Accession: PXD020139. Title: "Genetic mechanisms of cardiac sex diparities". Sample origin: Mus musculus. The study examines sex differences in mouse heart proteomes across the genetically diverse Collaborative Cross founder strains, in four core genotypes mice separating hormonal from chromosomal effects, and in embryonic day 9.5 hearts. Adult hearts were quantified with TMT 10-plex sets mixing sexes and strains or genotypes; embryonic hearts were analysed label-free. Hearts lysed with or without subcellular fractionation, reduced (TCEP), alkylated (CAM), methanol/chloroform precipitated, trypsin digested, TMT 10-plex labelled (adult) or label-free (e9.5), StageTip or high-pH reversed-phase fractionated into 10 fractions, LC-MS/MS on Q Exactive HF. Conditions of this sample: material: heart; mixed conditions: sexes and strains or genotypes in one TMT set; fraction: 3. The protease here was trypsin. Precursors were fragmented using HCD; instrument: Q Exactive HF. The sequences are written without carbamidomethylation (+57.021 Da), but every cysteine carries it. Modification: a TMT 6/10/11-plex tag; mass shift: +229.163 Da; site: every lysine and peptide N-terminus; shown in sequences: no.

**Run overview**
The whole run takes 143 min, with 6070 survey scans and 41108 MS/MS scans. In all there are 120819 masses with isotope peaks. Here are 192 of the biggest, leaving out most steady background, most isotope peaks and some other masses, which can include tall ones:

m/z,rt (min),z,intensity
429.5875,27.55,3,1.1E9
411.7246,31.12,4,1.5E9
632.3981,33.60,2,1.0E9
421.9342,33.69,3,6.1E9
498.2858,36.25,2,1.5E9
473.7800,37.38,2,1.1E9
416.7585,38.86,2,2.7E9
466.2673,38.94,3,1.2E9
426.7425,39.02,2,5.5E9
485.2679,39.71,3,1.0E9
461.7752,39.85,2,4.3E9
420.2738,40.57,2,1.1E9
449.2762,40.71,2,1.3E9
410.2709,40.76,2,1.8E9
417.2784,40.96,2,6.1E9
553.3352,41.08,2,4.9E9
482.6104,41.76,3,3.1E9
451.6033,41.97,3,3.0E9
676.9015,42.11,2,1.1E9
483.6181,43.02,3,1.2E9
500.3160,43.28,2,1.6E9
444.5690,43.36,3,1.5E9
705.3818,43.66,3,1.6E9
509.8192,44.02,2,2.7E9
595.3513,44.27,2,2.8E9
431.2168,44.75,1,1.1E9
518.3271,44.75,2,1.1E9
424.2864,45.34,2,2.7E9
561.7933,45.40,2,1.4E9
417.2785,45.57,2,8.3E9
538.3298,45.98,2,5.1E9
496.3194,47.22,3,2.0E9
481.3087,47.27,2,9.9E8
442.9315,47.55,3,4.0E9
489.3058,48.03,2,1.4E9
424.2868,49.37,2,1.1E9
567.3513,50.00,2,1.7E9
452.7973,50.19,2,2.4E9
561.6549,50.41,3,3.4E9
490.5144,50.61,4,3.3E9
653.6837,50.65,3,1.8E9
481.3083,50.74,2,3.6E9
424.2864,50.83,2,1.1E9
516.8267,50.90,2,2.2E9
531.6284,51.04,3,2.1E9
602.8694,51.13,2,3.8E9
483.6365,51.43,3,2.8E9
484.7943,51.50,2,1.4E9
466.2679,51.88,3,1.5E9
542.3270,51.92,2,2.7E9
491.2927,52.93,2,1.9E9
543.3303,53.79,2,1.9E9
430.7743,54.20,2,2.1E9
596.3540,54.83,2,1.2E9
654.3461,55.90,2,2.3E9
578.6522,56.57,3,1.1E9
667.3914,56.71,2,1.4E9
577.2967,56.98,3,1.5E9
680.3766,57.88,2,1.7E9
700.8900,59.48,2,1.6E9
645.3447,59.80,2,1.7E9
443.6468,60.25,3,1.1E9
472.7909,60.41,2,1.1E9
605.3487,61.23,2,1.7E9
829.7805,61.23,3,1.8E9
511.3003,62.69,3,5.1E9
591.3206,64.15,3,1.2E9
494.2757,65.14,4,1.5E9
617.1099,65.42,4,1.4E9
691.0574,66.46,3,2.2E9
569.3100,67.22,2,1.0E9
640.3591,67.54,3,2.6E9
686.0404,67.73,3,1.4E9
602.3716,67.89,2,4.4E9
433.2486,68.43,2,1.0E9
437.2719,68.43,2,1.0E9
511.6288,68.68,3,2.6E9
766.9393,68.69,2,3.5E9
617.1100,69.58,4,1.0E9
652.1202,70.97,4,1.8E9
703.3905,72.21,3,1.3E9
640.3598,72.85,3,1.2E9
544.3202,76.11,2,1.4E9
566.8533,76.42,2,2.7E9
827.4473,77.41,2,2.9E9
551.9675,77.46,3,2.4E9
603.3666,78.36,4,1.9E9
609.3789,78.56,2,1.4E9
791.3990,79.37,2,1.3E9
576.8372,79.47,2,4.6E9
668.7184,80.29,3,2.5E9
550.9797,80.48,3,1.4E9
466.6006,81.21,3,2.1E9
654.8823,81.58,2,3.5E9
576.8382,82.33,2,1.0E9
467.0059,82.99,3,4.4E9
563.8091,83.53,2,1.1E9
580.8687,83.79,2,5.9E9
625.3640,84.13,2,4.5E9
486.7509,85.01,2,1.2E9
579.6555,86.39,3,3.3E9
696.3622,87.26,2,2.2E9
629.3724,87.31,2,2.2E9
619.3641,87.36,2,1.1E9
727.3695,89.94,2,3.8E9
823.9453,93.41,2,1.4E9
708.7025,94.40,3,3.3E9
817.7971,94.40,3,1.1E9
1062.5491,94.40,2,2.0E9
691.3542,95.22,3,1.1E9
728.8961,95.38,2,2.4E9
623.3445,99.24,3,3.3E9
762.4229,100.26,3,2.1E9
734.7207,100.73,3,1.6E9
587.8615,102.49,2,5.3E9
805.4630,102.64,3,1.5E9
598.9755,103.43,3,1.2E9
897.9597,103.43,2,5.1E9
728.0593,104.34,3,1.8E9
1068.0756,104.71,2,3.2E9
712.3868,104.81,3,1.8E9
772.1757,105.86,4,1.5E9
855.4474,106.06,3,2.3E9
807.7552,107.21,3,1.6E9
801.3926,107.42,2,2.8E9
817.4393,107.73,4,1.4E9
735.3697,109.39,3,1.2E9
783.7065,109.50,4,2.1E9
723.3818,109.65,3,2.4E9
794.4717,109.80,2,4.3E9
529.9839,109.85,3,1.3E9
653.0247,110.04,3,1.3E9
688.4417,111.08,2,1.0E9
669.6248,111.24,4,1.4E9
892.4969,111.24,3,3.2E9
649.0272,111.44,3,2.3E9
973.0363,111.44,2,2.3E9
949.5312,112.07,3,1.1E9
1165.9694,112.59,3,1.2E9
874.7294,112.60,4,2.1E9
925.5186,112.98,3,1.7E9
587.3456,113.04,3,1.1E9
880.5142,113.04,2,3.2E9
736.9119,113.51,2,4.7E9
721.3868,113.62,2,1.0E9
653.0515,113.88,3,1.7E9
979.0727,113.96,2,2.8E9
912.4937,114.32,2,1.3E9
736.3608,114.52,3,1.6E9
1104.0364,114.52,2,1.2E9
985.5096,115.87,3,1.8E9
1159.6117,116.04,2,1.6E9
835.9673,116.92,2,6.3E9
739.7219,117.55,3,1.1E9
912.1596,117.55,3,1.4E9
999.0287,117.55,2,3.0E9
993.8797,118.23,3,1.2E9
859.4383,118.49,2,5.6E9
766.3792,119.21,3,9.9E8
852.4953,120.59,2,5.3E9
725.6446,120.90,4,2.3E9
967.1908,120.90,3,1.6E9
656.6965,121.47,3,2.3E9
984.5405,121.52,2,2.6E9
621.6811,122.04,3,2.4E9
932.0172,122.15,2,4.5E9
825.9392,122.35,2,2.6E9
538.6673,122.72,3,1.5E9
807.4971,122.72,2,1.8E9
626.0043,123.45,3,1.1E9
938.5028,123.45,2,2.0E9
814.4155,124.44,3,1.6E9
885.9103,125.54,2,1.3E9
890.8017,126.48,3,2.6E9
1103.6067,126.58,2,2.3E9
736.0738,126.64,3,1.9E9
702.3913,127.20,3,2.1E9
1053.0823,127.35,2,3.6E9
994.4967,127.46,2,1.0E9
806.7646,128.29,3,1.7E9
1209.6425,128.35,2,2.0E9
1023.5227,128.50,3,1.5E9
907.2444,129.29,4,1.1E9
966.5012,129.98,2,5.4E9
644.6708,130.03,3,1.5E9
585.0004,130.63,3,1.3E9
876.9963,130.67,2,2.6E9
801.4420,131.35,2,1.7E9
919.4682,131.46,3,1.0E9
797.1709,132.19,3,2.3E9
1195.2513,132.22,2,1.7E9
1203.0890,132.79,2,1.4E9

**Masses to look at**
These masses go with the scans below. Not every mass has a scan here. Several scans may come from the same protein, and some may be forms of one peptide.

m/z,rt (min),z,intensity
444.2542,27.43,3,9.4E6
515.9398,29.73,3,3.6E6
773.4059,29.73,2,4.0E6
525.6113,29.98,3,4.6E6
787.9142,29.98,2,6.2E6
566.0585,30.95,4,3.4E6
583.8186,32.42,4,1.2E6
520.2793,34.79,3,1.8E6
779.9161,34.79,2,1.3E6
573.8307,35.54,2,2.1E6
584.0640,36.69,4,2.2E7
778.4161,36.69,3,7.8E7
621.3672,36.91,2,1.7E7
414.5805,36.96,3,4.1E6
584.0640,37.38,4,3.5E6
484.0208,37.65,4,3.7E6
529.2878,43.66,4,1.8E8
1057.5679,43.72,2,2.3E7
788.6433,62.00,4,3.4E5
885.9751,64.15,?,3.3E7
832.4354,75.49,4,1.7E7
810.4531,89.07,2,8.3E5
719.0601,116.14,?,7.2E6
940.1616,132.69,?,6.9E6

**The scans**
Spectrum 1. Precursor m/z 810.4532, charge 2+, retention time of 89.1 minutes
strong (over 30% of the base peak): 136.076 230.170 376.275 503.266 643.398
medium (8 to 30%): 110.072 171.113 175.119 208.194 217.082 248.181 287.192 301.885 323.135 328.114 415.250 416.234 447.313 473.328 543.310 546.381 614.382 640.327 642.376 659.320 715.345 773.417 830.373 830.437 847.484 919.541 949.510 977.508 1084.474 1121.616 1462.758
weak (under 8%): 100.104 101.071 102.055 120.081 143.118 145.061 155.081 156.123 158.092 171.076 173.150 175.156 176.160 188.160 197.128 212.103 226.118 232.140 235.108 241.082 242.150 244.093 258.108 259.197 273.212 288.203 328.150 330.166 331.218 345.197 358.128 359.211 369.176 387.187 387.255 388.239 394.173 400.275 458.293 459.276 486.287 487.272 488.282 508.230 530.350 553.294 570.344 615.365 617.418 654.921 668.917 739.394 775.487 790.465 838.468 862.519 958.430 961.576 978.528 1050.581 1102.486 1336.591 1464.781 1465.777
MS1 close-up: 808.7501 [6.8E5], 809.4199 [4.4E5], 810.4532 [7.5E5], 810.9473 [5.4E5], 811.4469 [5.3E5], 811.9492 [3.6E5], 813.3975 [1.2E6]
Peptide call: GQAGVMGFP[+15.9949]GPK 90%
Source protein: Collagen alpha-1(I) chain (Col1a1, P11087)
Fragment ions:
230.170,tag ion
643.398,y4
376.275,y1
473.328,y2
830.437,b7
642.376,b5
614.382,a5
415.250,b2
287.192,b1
543.310,b4
977.508,b8
949.510,a8
773.417,b6
847.484,y6
387.255,a2
486.287,b3
530.350,y3
120.081,imm. F
790.465,y5
978.528,y7
101.071,imm. Q
458.293,a3
259.197,a1

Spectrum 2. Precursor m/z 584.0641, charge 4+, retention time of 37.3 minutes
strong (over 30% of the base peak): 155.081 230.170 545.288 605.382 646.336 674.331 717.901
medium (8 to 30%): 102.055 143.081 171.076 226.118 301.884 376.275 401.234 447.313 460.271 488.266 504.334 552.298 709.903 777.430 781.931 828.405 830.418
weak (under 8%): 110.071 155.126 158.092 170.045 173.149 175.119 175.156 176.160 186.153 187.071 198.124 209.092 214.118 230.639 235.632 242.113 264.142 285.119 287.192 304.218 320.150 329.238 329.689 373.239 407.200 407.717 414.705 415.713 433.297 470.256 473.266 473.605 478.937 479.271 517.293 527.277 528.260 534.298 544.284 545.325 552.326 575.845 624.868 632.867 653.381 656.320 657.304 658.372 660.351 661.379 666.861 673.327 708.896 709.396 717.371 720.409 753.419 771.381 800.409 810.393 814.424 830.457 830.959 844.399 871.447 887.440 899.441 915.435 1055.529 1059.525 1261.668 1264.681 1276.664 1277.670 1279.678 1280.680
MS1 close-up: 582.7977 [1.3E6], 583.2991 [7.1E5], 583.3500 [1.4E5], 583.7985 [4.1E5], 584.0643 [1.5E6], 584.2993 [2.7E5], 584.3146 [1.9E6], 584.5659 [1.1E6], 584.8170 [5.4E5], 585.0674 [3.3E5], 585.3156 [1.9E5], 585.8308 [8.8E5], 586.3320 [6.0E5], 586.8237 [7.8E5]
Peptide call: unknown

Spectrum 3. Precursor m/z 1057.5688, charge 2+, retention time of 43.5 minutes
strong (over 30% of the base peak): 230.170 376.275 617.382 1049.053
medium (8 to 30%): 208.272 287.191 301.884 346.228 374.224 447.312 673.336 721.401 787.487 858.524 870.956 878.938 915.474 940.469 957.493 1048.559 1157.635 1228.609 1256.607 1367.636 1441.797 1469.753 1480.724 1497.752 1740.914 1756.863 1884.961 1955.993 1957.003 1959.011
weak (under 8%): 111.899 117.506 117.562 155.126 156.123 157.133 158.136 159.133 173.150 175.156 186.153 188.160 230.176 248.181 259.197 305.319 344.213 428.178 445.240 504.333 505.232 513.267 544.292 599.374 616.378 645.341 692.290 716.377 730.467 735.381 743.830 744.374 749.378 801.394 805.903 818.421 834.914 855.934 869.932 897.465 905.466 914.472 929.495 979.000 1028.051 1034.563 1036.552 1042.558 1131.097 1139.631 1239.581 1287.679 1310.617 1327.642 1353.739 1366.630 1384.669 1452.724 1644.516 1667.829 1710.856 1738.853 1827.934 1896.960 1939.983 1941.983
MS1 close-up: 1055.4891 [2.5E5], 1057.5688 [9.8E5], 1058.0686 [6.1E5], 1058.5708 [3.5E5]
Peptide call: GSP[+15.9949]GEAGRP[+15.9949]GEAGLP[+15.9949]GAK 75% / something else 25%
Source protein: Collagen alpha-1(I) chain (Col1a1, P11087), if the peptide is right
Fragment ions:
617.382,y4
230.170,tag ion
1049.053,parent-NH3++
376.275,y1
1469.753,a14
374.224,b2
1157.635,y10
858.524,y7
673.336,b5
346.228,a2
1048.559,parent-H2O++
721.401,y13++
940.469,b8-NH3
1256.607,b11
1480.724,b14-NH3
957.493,b8
287.191,b1
1497.752,b14
1740.914,y16
787.487,y6
870.956,y16++
447.312,y2
1367.636,b13-NH3
1441.797,y13
1228.609,a11
730.467,y5
1239.581,b11-NH3
1710.856,a17
914.472,y17++
744.374,b6
1384.669,b13
645.341,a5
801.394,b7
1310.617,b12-NH3
1738.853,b17
749.378,b14++
1327.642,b12
544.292,b4
259.197,a1
905.466,y17-H2O++
504.333,y3
1827.934,y17
805.903,b15++
1667.829,b16
428.178,internal P[+15.9949]GEAG
716.377,a6
1353.739,y12-NH3
869.932,b17++
929.495,a8
1139.631,y10-H2O
599.374,y4-H2O

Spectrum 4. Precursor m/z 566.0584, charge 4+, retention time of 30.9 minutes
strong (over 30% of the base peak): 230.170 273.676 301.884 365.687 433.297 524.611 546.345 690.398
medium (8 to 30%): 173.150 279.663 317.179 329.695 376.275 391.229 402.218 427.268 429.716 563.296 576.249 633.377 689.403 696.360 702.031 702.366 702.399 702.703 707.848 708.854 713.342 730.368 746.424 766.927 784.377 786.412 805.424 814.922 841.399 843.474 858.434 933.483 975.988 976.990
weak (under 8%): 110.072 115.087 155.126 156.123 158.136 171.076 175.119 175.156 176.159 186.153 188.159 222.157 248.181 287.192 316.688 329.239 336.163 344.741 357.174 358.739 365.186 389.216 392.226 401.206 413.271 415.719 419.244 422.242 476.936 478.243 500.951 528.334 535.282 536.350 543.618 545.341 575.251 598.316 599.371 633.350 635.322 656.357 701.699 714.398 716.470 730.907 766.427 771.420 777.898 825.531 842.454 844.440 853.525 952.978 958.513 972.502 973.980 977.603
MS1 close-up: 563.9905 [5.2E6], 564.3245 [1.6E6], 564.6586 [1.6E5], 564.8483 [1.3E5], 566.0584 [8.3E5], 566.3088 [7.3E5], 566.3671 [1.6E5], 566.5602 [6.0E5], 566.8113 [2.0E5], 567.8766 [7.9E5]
Peptide call: GDRGDAGP[+15.9949]KGADGSP[+15.9949]GK 75% / something else 25%
Source protein: Collagen alpha-1(I) chain (Col1a1, P11087), if the peptide is right
Fragment ions:
546.345,y3
365.687,b5++
230.170,tag ion
690.398,y5
524.611,b12+++
433.297,y2
273.676,y3++
713.342,b5-NH3
376.275,y1
402.218,b2
730.368,b5
841.399,b7-NH3
805.424,y6
933.483,y8
633.377,y4
786.412,b12++
766.927,y12++ isotope
279.663,b3++
814.922,b13++
858.434,b7
702.399,y10++
429.716,b7++
784.377,b6-NH3
714.398,internal P[+15.9949]KGAD
777.898,b12-NH3++
766.427,y12++
656.357,b9-NH3++
771.420,internal P[+15.9949]KGADG
357.174,b5-NH3++
543.618,b13+++
528.334,y3-H2O
171.076,internal GP[+15.9949]
599.371,internal AGP[+15.9949]K
730.907,y11++
401.206,b6++
287.192,b1
598.316,b4-NH3

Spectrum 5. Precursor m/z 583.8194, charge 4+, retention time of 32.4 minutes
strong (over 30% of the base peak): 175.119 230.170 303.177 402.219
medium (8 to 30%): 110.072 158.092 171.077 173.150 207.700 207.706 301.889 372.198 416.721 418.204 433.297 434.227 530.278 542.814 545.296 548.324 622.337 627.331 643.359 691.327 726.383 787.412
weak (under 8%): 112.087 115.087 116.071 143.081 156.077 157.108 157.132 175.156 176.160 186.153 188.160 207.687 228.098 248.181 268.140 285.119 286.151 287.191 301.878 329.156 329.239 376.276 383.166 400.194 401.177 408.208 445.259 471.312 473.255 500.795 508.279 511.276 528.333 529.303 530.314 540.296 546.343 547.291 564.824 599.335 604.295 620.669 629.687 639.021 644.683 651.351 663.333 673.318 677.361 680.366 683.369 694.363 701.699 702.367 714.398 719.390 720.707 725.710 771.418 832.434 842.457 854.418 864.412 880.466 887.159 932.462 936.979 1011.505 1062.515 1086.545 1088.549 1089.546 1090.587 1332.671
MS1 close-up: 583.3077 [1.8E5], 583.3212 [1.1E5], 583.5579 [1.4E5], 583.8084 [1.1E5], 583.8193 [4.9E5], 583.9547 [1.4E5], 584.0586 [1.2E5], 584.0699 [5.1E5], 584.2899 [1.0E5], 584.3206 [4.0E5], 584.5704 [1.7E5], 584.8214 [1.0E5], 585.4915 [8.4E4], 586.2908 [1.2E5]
Peptide call: GDAGP[+15.9949]KGADGSP[+15.9949]GKDGAR 75% / something else 25%
Source protein: Collagen alpha-1(I) chain (Col1a1, P11087), if the peptide is right
Fragment ions:
303.177,y3
230.170,tag ion
175.119,y1
402.219,b2
622.337,b9++
530.278,b4
545.296,y9++
418.204,y4
643.359,internal P[+15.9949]GKD
158.092,y1-NH3
500.795,b6++
473.255,b3
287.191,b1
400.194,y4-H2O
286.151,y3-NH3
677.361,b15+++
401.177,y4-NH3
564.824,b8++
530.314,internal GKD
620.669,y15+++
714.398,internal P[+15.9949]KGAD
771.418,internal P[+15.9949]KGADG
445.259,a3
528.333,internal GP[+15.9949]K
529.303,b7++
694.363,b11++
112.087,imm. R-NH3
639.021,b14+++
1332.671,y12
157.108,y1-H2O

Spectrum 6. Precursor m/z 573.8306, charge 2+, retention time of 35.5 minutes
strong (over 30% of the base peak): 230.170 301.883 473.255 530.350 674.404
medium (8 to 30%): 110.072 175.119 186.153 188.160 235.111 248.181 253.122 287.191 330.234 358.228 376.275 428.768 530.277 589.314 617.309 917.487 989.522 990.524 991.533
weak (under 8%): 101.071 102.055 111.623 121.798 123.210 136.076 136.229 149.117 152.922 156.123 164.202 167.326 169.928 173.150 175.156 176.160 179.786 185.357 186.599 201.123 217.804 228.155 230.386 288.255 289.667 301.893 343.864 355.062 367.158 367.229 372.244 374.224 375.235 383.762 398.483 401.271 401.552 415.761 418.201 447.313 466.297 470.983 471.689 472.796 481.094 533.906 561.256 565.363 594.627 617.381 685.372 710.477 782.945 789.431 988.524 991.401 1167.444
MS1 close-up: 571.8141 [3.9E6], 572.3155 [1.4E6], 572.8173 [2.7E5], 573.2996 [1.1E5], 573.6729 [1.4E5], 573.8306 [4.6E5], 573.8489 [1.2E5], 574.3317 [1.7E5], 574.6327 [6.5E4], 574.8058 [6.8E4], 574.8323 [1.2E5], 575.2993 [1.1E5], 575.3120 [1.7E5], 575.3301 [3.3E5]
Peptide call: GADGSPGK 99%
Source protein: Collagen alpha-1(I) chain (Col1a1, P11087)
Fragment ions:
230.170,tag ion
530.350,y3
473.255,b3
674.404,y5
376.275,y1
617.309,b5
589.314,a5
530.277,b4
330.234,a2
358.228,b2
287.191,b1
617.381,y4
789.431,y6

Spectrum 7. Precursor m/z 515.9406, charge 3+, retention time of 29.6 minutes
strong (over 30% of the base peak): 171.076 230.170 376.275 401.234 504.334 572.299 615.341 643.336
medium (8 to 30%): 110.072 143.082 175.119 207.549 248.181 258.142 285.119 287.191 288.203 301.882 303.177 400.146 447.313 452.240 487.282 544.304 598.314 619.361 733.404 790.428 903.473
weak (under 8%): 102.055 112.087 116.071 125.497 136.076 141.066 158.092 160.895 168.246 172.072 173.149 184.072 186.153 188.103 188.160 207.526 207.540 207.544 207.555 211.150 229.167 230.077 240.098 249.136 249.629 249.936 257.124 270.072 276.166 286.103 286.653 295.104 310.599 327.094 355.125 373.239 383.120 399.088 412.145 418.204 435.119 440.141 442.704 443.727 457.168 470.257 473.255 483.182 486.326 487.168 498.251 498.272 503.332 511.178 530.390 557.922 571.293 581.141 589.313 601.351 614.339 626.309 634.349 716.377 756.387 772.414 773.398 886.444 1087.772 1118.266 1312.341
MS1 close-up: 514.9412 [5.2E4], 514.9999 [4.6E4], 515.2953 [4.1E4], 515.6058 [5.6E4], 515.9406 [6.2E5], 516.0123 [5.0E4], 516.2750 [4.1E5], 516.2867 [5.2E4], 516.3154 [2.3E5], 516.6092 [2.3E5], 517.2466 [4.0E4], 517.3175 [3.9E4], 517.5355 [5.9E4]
Peptide call: GNNGAP[+15.9949]GNDGAK 90%
Source protein: Collagen alpha-1(I) chain (Col1a1, P11087)
Fragment ions:
572.299,b4
615.341,a5
504.334,y3
376.275,y1
401.234,b2
643.336,b5
230.170,tag ion
171.076,internal P[+15.9949]G
544.304,a4
447.313,y2
285.119,internal P[+15.9949]GN
143.082,internal P[+15.9949]G-CO
619.361,y4
400.146,internal P[+15.9949]GND
903.473,y7
733.404,y5
790.428,y6
487.282,a3
287.191,b1
452.240,y7++
773.398,y6-NH3
716.377,y5-NH3
443.727,y7-NH3++
230.077,internal ND
886.444,y7-NH3
601.351,y4-H2O
373.239,a2
626.309,b5-NH3
772.414,y6-H2O
172.072,internal NG
457.168,internal P[+15.9949]GNDG
756.387,b6
486.326,y3-H2O
498.251,b3-NH3

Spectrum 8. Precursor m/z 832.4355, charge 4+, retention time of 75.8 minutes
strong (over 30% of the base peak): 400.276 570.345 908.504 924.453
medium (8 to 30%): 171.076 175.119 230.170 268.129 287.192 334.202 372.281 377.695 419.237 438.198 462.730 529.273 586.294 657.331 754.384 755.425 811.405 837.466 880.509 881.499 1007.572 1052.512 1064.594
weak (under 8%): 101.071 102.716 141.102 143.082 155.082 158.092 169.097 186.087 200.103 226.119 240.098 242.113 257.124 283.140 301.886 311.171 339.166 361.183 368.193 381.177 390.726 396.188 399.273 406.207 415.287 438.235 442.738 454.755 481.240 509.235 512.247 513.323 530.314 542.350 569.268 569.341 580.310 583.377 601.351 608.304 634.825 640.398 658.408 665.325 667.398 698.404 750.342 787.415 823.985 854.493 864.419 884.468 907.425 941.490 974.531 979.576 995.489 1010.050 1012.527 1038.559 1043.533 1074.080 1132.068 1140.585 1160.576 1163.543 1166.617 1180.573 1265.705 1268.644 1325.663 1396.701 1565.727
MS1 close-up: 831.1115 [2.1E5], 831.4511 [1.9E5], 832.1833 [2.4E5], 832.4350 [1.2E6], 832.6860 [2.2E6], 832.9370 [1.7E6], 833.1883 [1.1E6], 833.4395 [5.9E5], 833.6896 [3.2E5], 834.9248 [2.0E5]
Peptide call: GLP[+15.9949]GPP[+15.9949]GAVGPAGKDGEAGAQGAP[+15.9949]GPAGPAGER 75% / something else 25%
Source protein: Collagen alpha-1(I) chain (Col1a1, P11087), if the peptide is right
Fragment ions:
924.453,y10
570.345,b4
400.276,b2
908.504,b8
586.294,y6
1007.572,b9
462.730,y10++
1052.512,y12
230.170,tag ion
881.499,b15++
754.384,y8
529.273,y5
377.695,y8++
1064.594,b10
372.281,a2
811.405,y9
657.331,y7
755.425,internal PAGKDG
837.466,b7
175.119,y1
171.076,internal P[+15.9949]G
880.509,a8
268.129,internal P[+15.9949]GP
438.198,internal P[+15.9949]GPP[+15.9949]G
287.192,b1
698.404,internal PAGKD
226.119,internal GPA
339.166,internal PP[+15.9949]GA
1565.727,y18
823.985,b14++
155.082,internal GP
257.124,internal GAQ
169.097,internal PA
907.425,y10-NH3
509.235,internal P[+15.9949]GPP[+15.9949]GA
141.102,internal PA-CO
396.188,internal P[+15.9949]GPAG
186.087,internal QG
101.071,imm. Q
995.489,y11
1160.576,y24++
530.314,internal GKD
583.377,internal PAGK
569.268,y6-NH3
974.531,b17++
143.082,internal P[+15.9949]G-CO
542.350,a4
979.576,a9
1132.068,y23++
1074.080,b20++
513.323,b3
667.398,b5
1166.617,b22++
438.235,internal PP[+15.9949]GAV
1180.573,y13
242.113,internal P[+15.9949]GA
200.103,internal AQ
361.183,y3
1038.559,b19++
1010.050,b18++
512.247,y5-NH3
1163.543,y13-NH3
406.207,y9++
415.287,internal GK
283.140,internal GPAG
601.351,internal AGKD
381.177,internal P[+15.9949]GPP[+15.9949]
158.092,y1-NH3

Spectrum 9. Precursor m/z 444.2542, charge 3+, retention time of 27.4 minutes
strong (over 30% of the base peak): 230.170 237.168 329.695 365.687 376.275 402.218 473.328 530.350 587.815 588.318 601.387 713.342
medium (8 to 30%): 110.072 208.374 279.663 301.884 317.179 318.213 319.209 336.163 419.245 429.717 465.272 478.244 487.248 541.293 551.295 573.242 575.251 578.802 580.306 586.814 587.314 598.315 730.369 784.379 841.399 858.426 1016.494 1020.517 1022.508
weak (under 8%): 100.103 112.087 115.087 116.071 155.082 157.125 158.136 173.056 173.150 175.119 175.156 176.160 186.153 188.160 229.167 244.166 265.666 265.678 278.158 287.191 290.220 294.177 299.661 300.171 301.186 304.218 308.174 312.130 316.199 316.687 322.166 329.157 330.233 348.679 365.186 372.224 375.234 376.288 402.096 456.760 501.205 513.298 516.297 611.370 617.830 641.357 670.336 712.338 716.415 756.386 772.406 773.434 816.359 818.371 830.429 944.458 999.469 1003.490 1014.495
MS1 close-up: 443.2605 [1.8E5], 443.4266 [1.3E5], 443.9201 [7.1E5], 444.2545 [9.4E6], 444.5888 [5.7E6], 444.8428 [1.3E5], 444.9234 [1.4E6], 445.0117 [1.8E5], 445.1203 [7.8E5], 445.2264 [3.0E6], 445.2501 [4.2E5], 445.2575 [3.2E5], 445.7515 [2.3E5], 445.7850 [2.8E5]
Peptide call: GDRGDAGPK 99%
Source protein: Collagen alpha-1(I) chain (Col1a1, P11087)
Fragment ions:
365.687,b5++
230.170,tag ion
713.342,b5-NH3
376.275,y1
473.328,y2
601.387,y4
530.350,y3
237.168,y2++
402.218,b2
598.315,b4-NH3
841.399,b7-NH3
730.369,b5
478.244,b8++
465.272,y7++
541.293,b3-NH3
784.379,b6-NH3
279.663,b3++
429.717,b7++
858.426,b7
773.434,y6
155.082,internal GP
173.056,internal GD
287.191,b1
329.157,internal DRG
716.415,y5
112.087,imm. R-NH3
830.429,a7
299.661,b4-NH3++
265.678,y3++
456.760,y7-NH3++
308.174,b4++

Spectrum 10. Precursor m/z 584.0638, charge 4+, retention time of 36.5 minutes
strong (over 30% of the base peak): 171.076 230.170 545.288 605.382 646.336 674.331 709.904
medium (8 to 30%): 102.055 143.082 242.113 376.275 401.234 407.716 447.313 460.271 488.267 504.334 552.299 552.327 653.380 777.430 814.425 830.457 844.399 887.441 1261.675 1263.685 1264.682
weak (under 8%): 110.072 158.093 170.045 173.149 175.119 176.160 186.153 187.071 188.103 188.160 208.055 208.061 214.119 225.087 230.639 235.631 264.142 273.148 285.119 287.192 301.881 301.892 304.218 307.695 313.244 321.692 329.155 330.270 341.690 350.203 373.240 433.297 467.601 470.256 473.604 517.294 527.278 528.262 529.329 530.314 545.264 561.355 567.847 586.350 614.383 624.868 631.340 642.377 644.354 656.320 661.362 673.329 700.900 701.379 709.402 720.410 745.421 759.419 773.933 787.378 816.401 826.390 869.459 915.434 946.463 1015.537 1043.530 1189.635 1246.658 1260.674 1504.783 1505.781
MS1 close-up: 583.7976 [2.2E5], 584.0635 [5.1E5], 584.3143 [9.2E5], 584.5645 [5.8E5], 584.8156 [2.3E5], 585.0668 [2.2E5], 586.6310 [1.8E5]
Peptide call: GNSGEP[+15.9949]GAP[+15.9949]GNKGDTGAK 90%
Source protein: Collagen alpha-1(I) chain (Col1a1, P11087)
Fragment ions:
674.331,b5
709.904,y10++
171.076,internal P[+15.9949]G
646.336,a5
230.170,tag ion
545.288,b4
605.382,y4
844.399,b7
143.082,internal P[+15.9949]G-CO
504.334,y3
376.275,y1
242.113,internal P[+15.9949]GA
488.267,b3
777.430,y6
401.234,b2
653.380,y9++
814.425,internal P[+15.9949]GNKGD
887.441,a8
447.313,y2
102.055,imm. E
830.457,y13++
460.271,a3
773.933,y12++
287.192,b1
470.256,b3-H2O
473.604,y10+++
517.294,a4
915.434,b8
285.119,internal P[+15.9949]GN
624.868,y8++
187.071,internal GE
720.410,y5
567.847,y7++
787.378,b6
642.377,internal P[+15.9949]GNK
700.900,y10-H2O++
816.401,a7
373.240,a2
826.390,b7-H2O
527.278,b4-H2O
529.329,internal GNK
528.262,b4-NH3
745.421,y11++
530.314,internal KGD
586.350,internal GNKG
656.320,b5-H2O
644.354,internal NKGD
759.419,y6-H2O

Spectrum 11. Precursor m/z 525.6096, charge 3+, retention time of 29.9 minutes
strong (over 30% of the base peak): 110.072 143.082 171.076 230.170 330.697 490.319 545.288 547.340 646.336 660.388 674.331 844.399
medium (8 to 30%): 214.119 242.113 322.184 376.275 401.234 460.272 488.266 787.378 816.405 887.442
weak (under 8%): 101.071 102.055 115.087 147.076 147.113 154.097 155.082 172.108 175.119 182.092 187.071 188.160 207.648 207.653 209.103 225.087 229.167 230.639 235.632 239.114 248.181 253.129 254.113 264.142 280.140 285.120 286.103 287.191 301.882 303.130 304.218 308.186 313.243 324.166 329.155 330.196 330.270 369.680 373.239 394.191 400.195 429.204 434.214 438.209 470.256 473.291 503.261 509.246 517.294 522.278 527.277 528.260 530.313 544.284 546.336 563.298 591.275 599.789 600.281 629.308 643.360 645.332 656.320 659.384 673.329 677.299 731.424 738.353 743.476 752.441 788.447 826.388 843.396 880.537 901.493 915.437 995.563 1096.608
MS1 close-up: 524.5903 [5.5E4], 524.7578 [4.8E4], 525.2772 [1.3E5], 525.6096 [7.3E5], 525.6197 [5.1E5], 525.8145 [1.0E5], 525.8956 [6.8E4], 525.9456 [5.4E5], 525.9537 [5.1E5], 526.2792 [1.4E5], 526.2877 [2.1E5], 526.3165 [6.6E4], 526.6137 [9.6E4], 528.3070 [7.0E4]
Against scan 10, the neutral mass is about 758.42 Da lighter. Recurring here: scan 10's b2, b3, b4, b5, b6, b7, b8 and y1. Moved by the same mass, divided by the ion's charge: that scan's y10++ to 330.697 (y4++ here).
Peptide call: GNSGEP[+15.9949]GAP[+15.9949]GNK 90%
Source protein: Collagen alpha-1(I) chain (Col1a1, P11087)
Fragment ions:
660.388,y4
674.331,b5
171.076,internal P[+15.9949]G
547.340,y3
646.336,a5
230.170,tag ion
143.082,internal P[+15.9949]G-CO
545.288,b4
844.399,b7
330.697,y4++
490.319,y2
376.275,y1
242.113,internal P[+15.9949]GA
488.266,b3
887.442,a8
401.234,b2
816.405,a7
787.378,b6
322.184,y4-NH3++
460.272,a3
102.055,imm. E
915.437,b8
517.294,a4
287.191,b1
470.256,b3-H2O
527.277,b4-H2O
285.120,internal P[+15.9949]GN
530.313,y3-NH3
473.291,y2-NH3
187.071,internal GE
788.447,y6
373.239,a2
643.360,y4-NH3
656.320,b5-H2O
544.284,y9++
901.493,y7
826.388,b7-H2O
731.424,y5
528.260,b4-NH3

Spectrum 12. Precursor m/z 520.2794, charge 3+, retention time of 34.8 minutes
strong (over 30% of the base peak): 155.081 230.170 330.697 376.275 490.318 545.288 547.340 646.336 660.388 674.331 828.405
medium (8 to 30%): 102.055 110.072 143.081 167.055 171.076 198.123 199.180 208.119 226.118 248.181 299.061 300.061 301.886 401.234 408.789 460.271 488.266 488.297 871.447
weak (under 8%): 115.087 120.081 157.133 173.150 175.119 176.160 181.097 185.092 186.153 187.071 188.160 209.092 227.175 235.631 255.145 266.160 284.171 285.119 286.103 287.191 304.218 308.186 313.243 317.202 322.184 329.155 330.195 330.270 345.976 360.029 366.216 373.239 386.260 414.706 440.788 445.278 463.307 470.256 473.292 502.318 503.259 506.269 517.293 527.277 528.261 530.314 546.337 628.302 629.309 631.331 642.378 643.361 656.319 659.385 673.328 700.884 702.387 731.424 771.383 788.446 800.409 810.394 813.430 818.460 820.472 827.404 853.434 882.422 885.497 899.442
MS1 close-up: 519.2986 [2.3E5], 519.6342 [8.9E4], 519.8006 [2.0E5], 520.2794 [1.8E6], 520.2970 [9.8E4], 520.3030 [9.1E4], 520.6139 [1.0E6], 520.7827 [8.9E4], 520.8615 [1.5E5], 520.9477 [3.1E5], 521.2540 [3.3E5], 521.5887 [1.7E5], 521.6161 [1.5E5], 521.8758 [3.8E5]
Compared with scan 11, the neutral mass is about 15.99 Da lighter. Shared peaks include that scan's b5, y1, y2, y3, y4, y4++, y5 and y6. Moved by the same mass: that scan's b6 to 771.383, b7 to 828.405, b8 to 899.442, y7 to 885.497.
Peptide call: GNSGEPGAP[+15.9949]GNK 90%
Source protein: Collagen alpha-1(I) chain (Col1a1, P11087)
Fragment ions:
674.331,b5
660.388,y4
230.170,tag ion
646.336,a5
547.340,y3
155.081,internal PG
545.288,b4
330.697,y4++
490.318,y2
828.405,b7
376.275,y1
143.081,internal P[+15.9949]G-CO
171.076,internal P[+15.9949]G
226.118,internal PGA
871.447,a8
488.266,b3
401.234,b2
460.271,a3
102.055,imm. E
771.383,b6
322.184,y4-NH3++
517.293,a4
788.446,y6
800.409,a7
899.442,b8
287.191,b1
473.292,y2-NH3
470.256,b3-H2O
810.394,b7-H2O
373.239,a2
530.314,y3-NH3
643.361,y4-NH3
527.277,b4-H2O
187.071,internal GE
285.119,internal P[+15.9949]GN
528.261,b4-NH3
731.424,y5
882.422,b8-NH3
656.319,b5-H2O
885.497,y7
366.216,y5++
185.092,internal AP[+15.9949]
642.378,y4-H2O

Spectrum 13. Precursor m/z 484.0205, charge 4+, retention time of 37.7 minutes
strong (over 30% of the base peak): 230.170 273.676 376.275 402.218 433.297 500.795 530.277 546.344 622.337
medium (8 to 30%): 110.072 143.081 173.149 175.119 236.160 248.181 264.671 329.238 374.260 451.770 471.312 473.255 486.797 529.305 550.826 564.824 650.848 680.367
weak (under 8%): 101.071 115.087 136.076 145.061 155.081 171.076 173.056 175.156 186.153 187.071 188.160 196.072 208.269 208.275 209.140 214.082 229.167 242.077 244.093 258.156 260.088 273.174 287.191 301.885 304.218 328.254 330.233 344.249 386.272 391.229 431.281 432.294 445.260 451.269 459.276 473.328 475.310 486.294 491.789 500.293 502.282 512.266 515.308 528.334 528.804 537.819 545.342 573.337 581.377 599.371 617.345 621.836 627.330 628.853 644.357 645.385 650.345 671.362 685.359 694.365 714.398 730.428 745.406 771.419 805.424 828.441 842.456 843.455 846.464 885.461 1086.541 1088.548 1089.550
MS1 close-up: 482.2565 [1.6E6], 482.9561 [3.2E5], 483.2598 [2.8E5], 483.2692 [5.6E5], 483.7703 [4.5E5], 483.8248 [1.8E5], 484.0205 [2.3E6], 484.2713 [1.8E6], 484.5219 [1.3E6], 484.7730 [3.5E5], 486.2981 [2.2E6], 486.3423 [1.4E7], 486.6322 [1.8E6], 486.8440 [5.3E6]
Peptide call: GDAGP[+15.9949]KGADGSP[+15.9949]GK 75% / something else 25%
Source protein: Collagen alpha-1(I) chain (Col1a1, P11087), if the peptide is right
Fragment ions:
433.297,y2
546.344,y3
273.676,y3++
530.277,b4
230.170,tag ion
402.218,b2
376.275,y1
500.795,b6++
622.337,b9++
473.255,b3
529.305,b7++
650.848,b10++
564.824,b8++
471.312,internal P[+15.9949]K
143.081,internal GP[+15.9949]-CO
528.334,y3-H2O
244.093,internal DAG
771.419,internal P[+15.9949]KGADG
714.398,internal P[+15.9949]KGAD
445.260,a3
173.056,internal DG
171.076,internal GP[+15.9949]
287.191,b1
145.061,internal GS
599.371,internal AGP[+15.9949]K
685.359,b11-H2O++
502.282,a4
512.266,b4-H2O
260.088,internal DGS
242.077,internal DGS-H2O
491.789,b6-H2O++
694.365,b11++
805.424,y6
187.071,internal DA

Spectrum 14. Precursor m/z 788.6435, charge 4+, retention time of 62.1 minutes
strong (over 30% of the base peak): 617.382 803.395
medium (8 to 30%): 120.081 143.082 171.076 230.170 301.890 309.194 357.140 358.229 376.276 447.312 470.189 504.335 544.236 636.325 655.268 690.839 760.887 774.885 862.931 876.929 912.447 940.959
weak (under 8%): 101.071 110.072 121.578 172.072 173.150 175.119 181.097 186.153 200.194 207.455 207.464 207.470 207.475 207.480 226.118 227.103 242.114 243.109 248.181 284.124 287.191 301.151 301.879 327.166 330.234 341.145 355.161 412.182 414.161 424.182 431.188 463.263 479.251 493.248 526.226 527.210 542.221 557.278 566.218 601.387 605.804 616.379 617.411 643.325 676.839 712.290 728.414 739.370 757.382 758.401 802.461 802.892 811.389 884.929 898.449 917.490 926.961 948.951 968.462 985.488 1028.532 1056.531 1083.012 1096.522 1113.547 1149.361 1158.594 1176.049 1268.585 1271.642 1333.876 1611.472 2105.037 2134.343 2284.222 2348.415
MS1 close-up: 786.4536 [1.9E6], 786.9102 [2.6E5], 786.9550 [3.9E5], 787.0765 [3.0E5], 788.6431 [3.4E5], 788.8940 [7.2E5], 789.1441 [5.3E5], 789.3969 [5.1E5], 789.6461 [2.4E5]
Peptide call: GAP[+15.9949]GDRGEAGPP[+15.9949]GPAGFAGP[+15.9949]P[+15.9949]GADGQP[+15.9949]GAK 70% / something else 30%
Source protein: Collagen alpha-1(I) chain (Col1a1, P11087), if the peptide is right
Fragment ions:
617.382,y4
803.395,b16++
690.839,b13++
376.276,y1
230.170,tag ion
504.335,y3
940.959,b19++
912.447,b18++
309.194,y4++
120.081,imm. F
876.929,b17++
171.076,internal P[+15.9949]G
470.189,internal P[+15.9949]P[+15.9949]GAD
143.082,internal P[+15.9949]G-CO
774.885,b15++
636.325,y11++
357.140,internal AP[+15.9949]GD
447.312,y2
358.229,b2
557.278,b10++
802.461,y6
605.804,b11++
643.325,b5
355.161,internal EAGP
284.124,internal GP[+15.9949]P[+15.9949]
1096.522,b10-NH3
242.114,internal QP[+15.9949]
287.191,b1
330.234,a2
1113.547,b10
542.221,internal P[+15.9949]GADGQ
527.210,internal P[+15.9949]P[+15.9949]GADG
493.248,b8++
341.145,internal GP[+15.9949]P[+15.9949]G
728.414,y5-NH3
227.103,internal P[+15.9949]P[+15.9949]
226.118,internal AGP
917.490,y7
1158.594,y10
101.071,imm. Q
985.488,b8
1056.531,b9
1271.642,y11
414.161,internal DGQP[+15.9949]
968.462,b8-NH3
739.370,b14++
1028.532,a9

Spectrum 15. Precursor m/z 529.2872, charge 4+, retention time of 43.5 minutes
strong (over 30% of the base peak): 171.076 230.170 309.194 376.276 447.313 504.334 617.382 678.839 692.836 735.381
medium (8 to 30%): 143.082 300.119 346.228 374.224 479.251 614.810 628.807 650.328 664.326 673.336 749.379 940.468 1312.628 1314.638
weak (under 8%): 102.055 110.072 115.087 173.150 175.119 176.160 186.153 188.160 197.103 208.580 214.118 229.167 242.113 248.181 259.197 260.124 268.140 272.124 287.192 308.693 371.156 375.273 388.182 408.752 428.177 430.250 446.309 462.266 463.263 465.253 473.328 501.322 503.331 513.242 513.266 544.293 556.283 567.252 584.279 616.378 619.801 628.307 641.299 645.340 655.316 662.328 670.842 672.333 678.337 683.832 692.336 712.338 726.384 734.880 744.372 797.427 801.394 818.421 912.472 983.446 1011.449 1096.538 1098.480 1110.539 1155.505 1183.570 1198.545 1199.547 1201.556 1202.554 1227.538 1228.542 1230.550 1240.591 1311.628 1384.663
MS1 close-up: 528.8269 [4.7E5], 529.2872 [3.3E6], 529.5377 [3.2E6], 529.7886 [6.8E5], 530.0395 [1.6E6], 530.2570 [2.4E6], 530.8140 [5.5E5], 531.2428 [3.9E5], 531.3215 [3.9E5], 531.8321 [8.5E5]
Peptide call: GSP[+15.9949]GEAGRP[+15.9949]GEAGLP[+15.9949]GAK 75% / something else 25%
Source protein: Collagen alpha-1(I) chain (Col1a1, P11087), if the peptide is right
Fragment ions:
504.334,y3
692.836,b13++
309.194,y4++
617.382,y4
447.313,y2
376.276,y1
171.076,internal P[+15.9949]G
230.170,tag ion
628.807,b11++
143.082,internal P[+15.9949]G-CO
673.336,b5
940.468,b8-NH3
374.224,b2
664.326,b12++
300.119,internal P[+15.9949]GE
346.228,a2
749.379,b14++
479.251,b8++
544.293,b4
287.192,b1
744.372,b6
371.156,internal P[+15.9949]GEA
645.340,a5
242.113,internal P[+15.9949]GA
801.394,b7
102.055,imm. E
584.279,internal P[+15.9949]GEAGR
428.177,internal P[+15.9949]GEAG
1384.663,b13
683.832,b13-H2O++
259.197,a1
619.801,b11-H2O++
1110.539,b10-NH3

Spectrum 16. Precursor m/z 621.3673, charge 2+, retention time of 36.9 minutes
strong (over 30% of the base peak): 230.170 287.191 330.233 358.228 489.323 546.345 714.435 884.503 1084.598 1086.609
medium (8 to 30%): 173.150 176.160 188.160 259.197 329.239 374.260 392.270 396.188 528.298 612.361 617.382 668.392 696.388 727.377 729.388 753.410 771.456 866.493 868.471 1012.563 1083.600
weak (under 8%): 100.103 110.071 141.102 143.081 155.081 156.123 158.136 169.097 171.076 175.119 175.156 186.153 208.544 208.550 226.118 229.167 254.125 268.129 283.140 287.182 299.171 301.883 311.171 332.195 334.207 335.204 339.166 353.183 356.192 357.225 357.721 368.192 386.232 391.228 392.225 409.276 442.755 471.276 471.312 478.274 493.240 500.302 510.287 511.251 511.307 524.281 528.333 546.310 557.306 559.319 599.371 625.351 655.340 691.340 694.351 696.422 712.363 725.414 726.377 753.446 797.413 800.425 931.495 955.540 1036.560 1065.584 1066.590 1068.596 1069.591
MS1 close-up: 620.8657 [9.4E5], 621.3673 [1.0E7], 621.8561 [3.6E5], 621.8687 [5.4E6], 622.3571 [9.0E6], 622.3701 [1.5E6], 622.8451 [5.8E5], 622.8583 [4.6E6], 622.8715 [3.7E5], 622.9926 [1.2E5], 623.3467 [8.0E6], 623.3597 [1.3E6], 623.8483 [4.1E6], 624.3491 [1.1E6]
Peptide call: GAP[+15.9949]GPAGP[+15.9949]K 90%
Source protein: Collagen alpha-1(I) chain (Col1a1, P11087)
Fragment ions:
358.228,b2
330.233,a2
884.503,y7
230.170,tag ion
546.345,y3
287.191,b1
489.323,y2
714.435,y5
753.410,b7
696.388,b6
528.298,b4
771.456,y6
668.392,a6
617.382,y4
259.197,a1
396.188,internal P[+15.9949]GPAG
612.361,parent-H2O++
339.166,internal AP[+15.9949]GP
955.540,y8
528.333,y3-H2O
471.276,b3
500.302,a4
442.755,y7++
268.129,internal P[+15.9949]GP
171.076,internal P[+15.9949]G
357.721,y5++
226.118,internal GPA
471.312,y2-H2O
169.097,internal PA
141.102,internal PA-CO
725.414,a7
155.081,internal GP
386.232,y6++
625.351,b5
478.274,y8++
510.287,b4-H2O
599.371,y4-H2O
143.081,internal P[+15.9949]G-CO
283.140,internal GPAG

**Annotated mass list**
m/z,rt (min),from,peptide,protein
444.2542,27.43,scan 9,GDRGDAGPK,Col1a1
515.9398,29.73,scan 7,GNNGAP[+15.9949]GNDGAK,Col1a1
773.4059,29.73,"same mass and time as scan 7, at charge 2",GNNGAP[+15.9949]GNDGAK,Col1a1
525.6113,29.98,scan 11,GNSGEP[+15.9949]GAP[+15.9949]GNK,Col1a1
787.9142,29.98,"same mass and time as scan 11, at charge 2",GNSGEP[+15.9949]GAP[+15.9949]GNK,Col1a1
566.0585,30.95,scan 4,GDRGDAGP[+15.9949]KGADGSP[+15.9949]GK (uncertain),"Col1a1, if the peptide is right"
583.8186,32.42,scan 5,GDAGP[+15.9949]KGADGSP[+15.9949]GKDGAR (uncertain),"Col1a1, if the peptide is right"
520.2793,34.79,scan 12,GNSGEPGAP[+15.9949]GNK,Col1a1
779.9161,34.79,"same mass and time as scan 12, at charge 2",GNSGEPGAP[+15.9949]GNK,Col1a1
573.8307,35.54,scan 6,GADGSPGK,Col1a1
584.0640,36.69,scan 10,GNSGEP[+15.9949]GAP[+15.9949]GNKGDTGAK,Col1a1
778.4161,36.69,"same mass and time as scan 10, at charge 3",GNSGEP[+15.9949]GAP[+15.9949]GNKGDTGAK,Col1a1
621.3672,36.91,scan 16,GAP[+15.9949]GPAGP[+15.9949]K,Col1a1
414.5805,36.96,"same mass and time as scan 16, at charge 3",GAP[+15.9949]GPAGP[+15.9949]K,Col1a1
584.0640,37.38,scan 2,not assigned,-
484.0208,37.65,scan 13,GDAGP[+15.9949]KGADGSP[+15.9949]GK (uncertain),"Col1a1, if the peptide is right"
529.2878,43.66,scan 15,GSP[+15.9949]GEAGRP[+15.9949]GEAGLP[+15.9949]GAK (uncertain),"Col1a1, if the peptide is right"
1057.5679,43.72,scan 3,GSP[+15.9949]GEAGRP[+15.9949]GEAGLP[+15.9949]GAK (uncertain),"Col1a1, if the peptide is right"
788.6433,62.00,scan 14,GAP[+15.9949]GDRGEAGPP[+15.9949]GPAGFAGP[+15.9949]P[+15.9949]GADGQP[+15.9949]GAK (uncertain),"Col1a1, if the peptide is right"
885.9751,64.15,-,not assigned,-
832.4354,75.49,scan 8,GLP[+15.9949]GPP[+15.9949]GAVGPAGKDGEAGAQGAP[+15.9949]GPAGPAGER (uncertain),"Col1a1, if the peptide is right"
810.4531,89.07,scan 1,GQAGVMGFP[+15.9949]GPK,Col1a1
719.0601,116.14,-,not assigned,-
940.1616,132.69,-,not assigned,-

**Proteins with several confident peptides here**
- Scans 1, 6, 7, 9, 10, 11, 12 and 16: 7 peptides of Collagen alpha-1(I) chain (Col1a1, P11087). These scans cover residues 420-437, 501-509, 564-575, 687-698 and 732-748 of its 1453 residues. Scans 3, 4, 5, 8, 13, 14 and 15 may belong here too.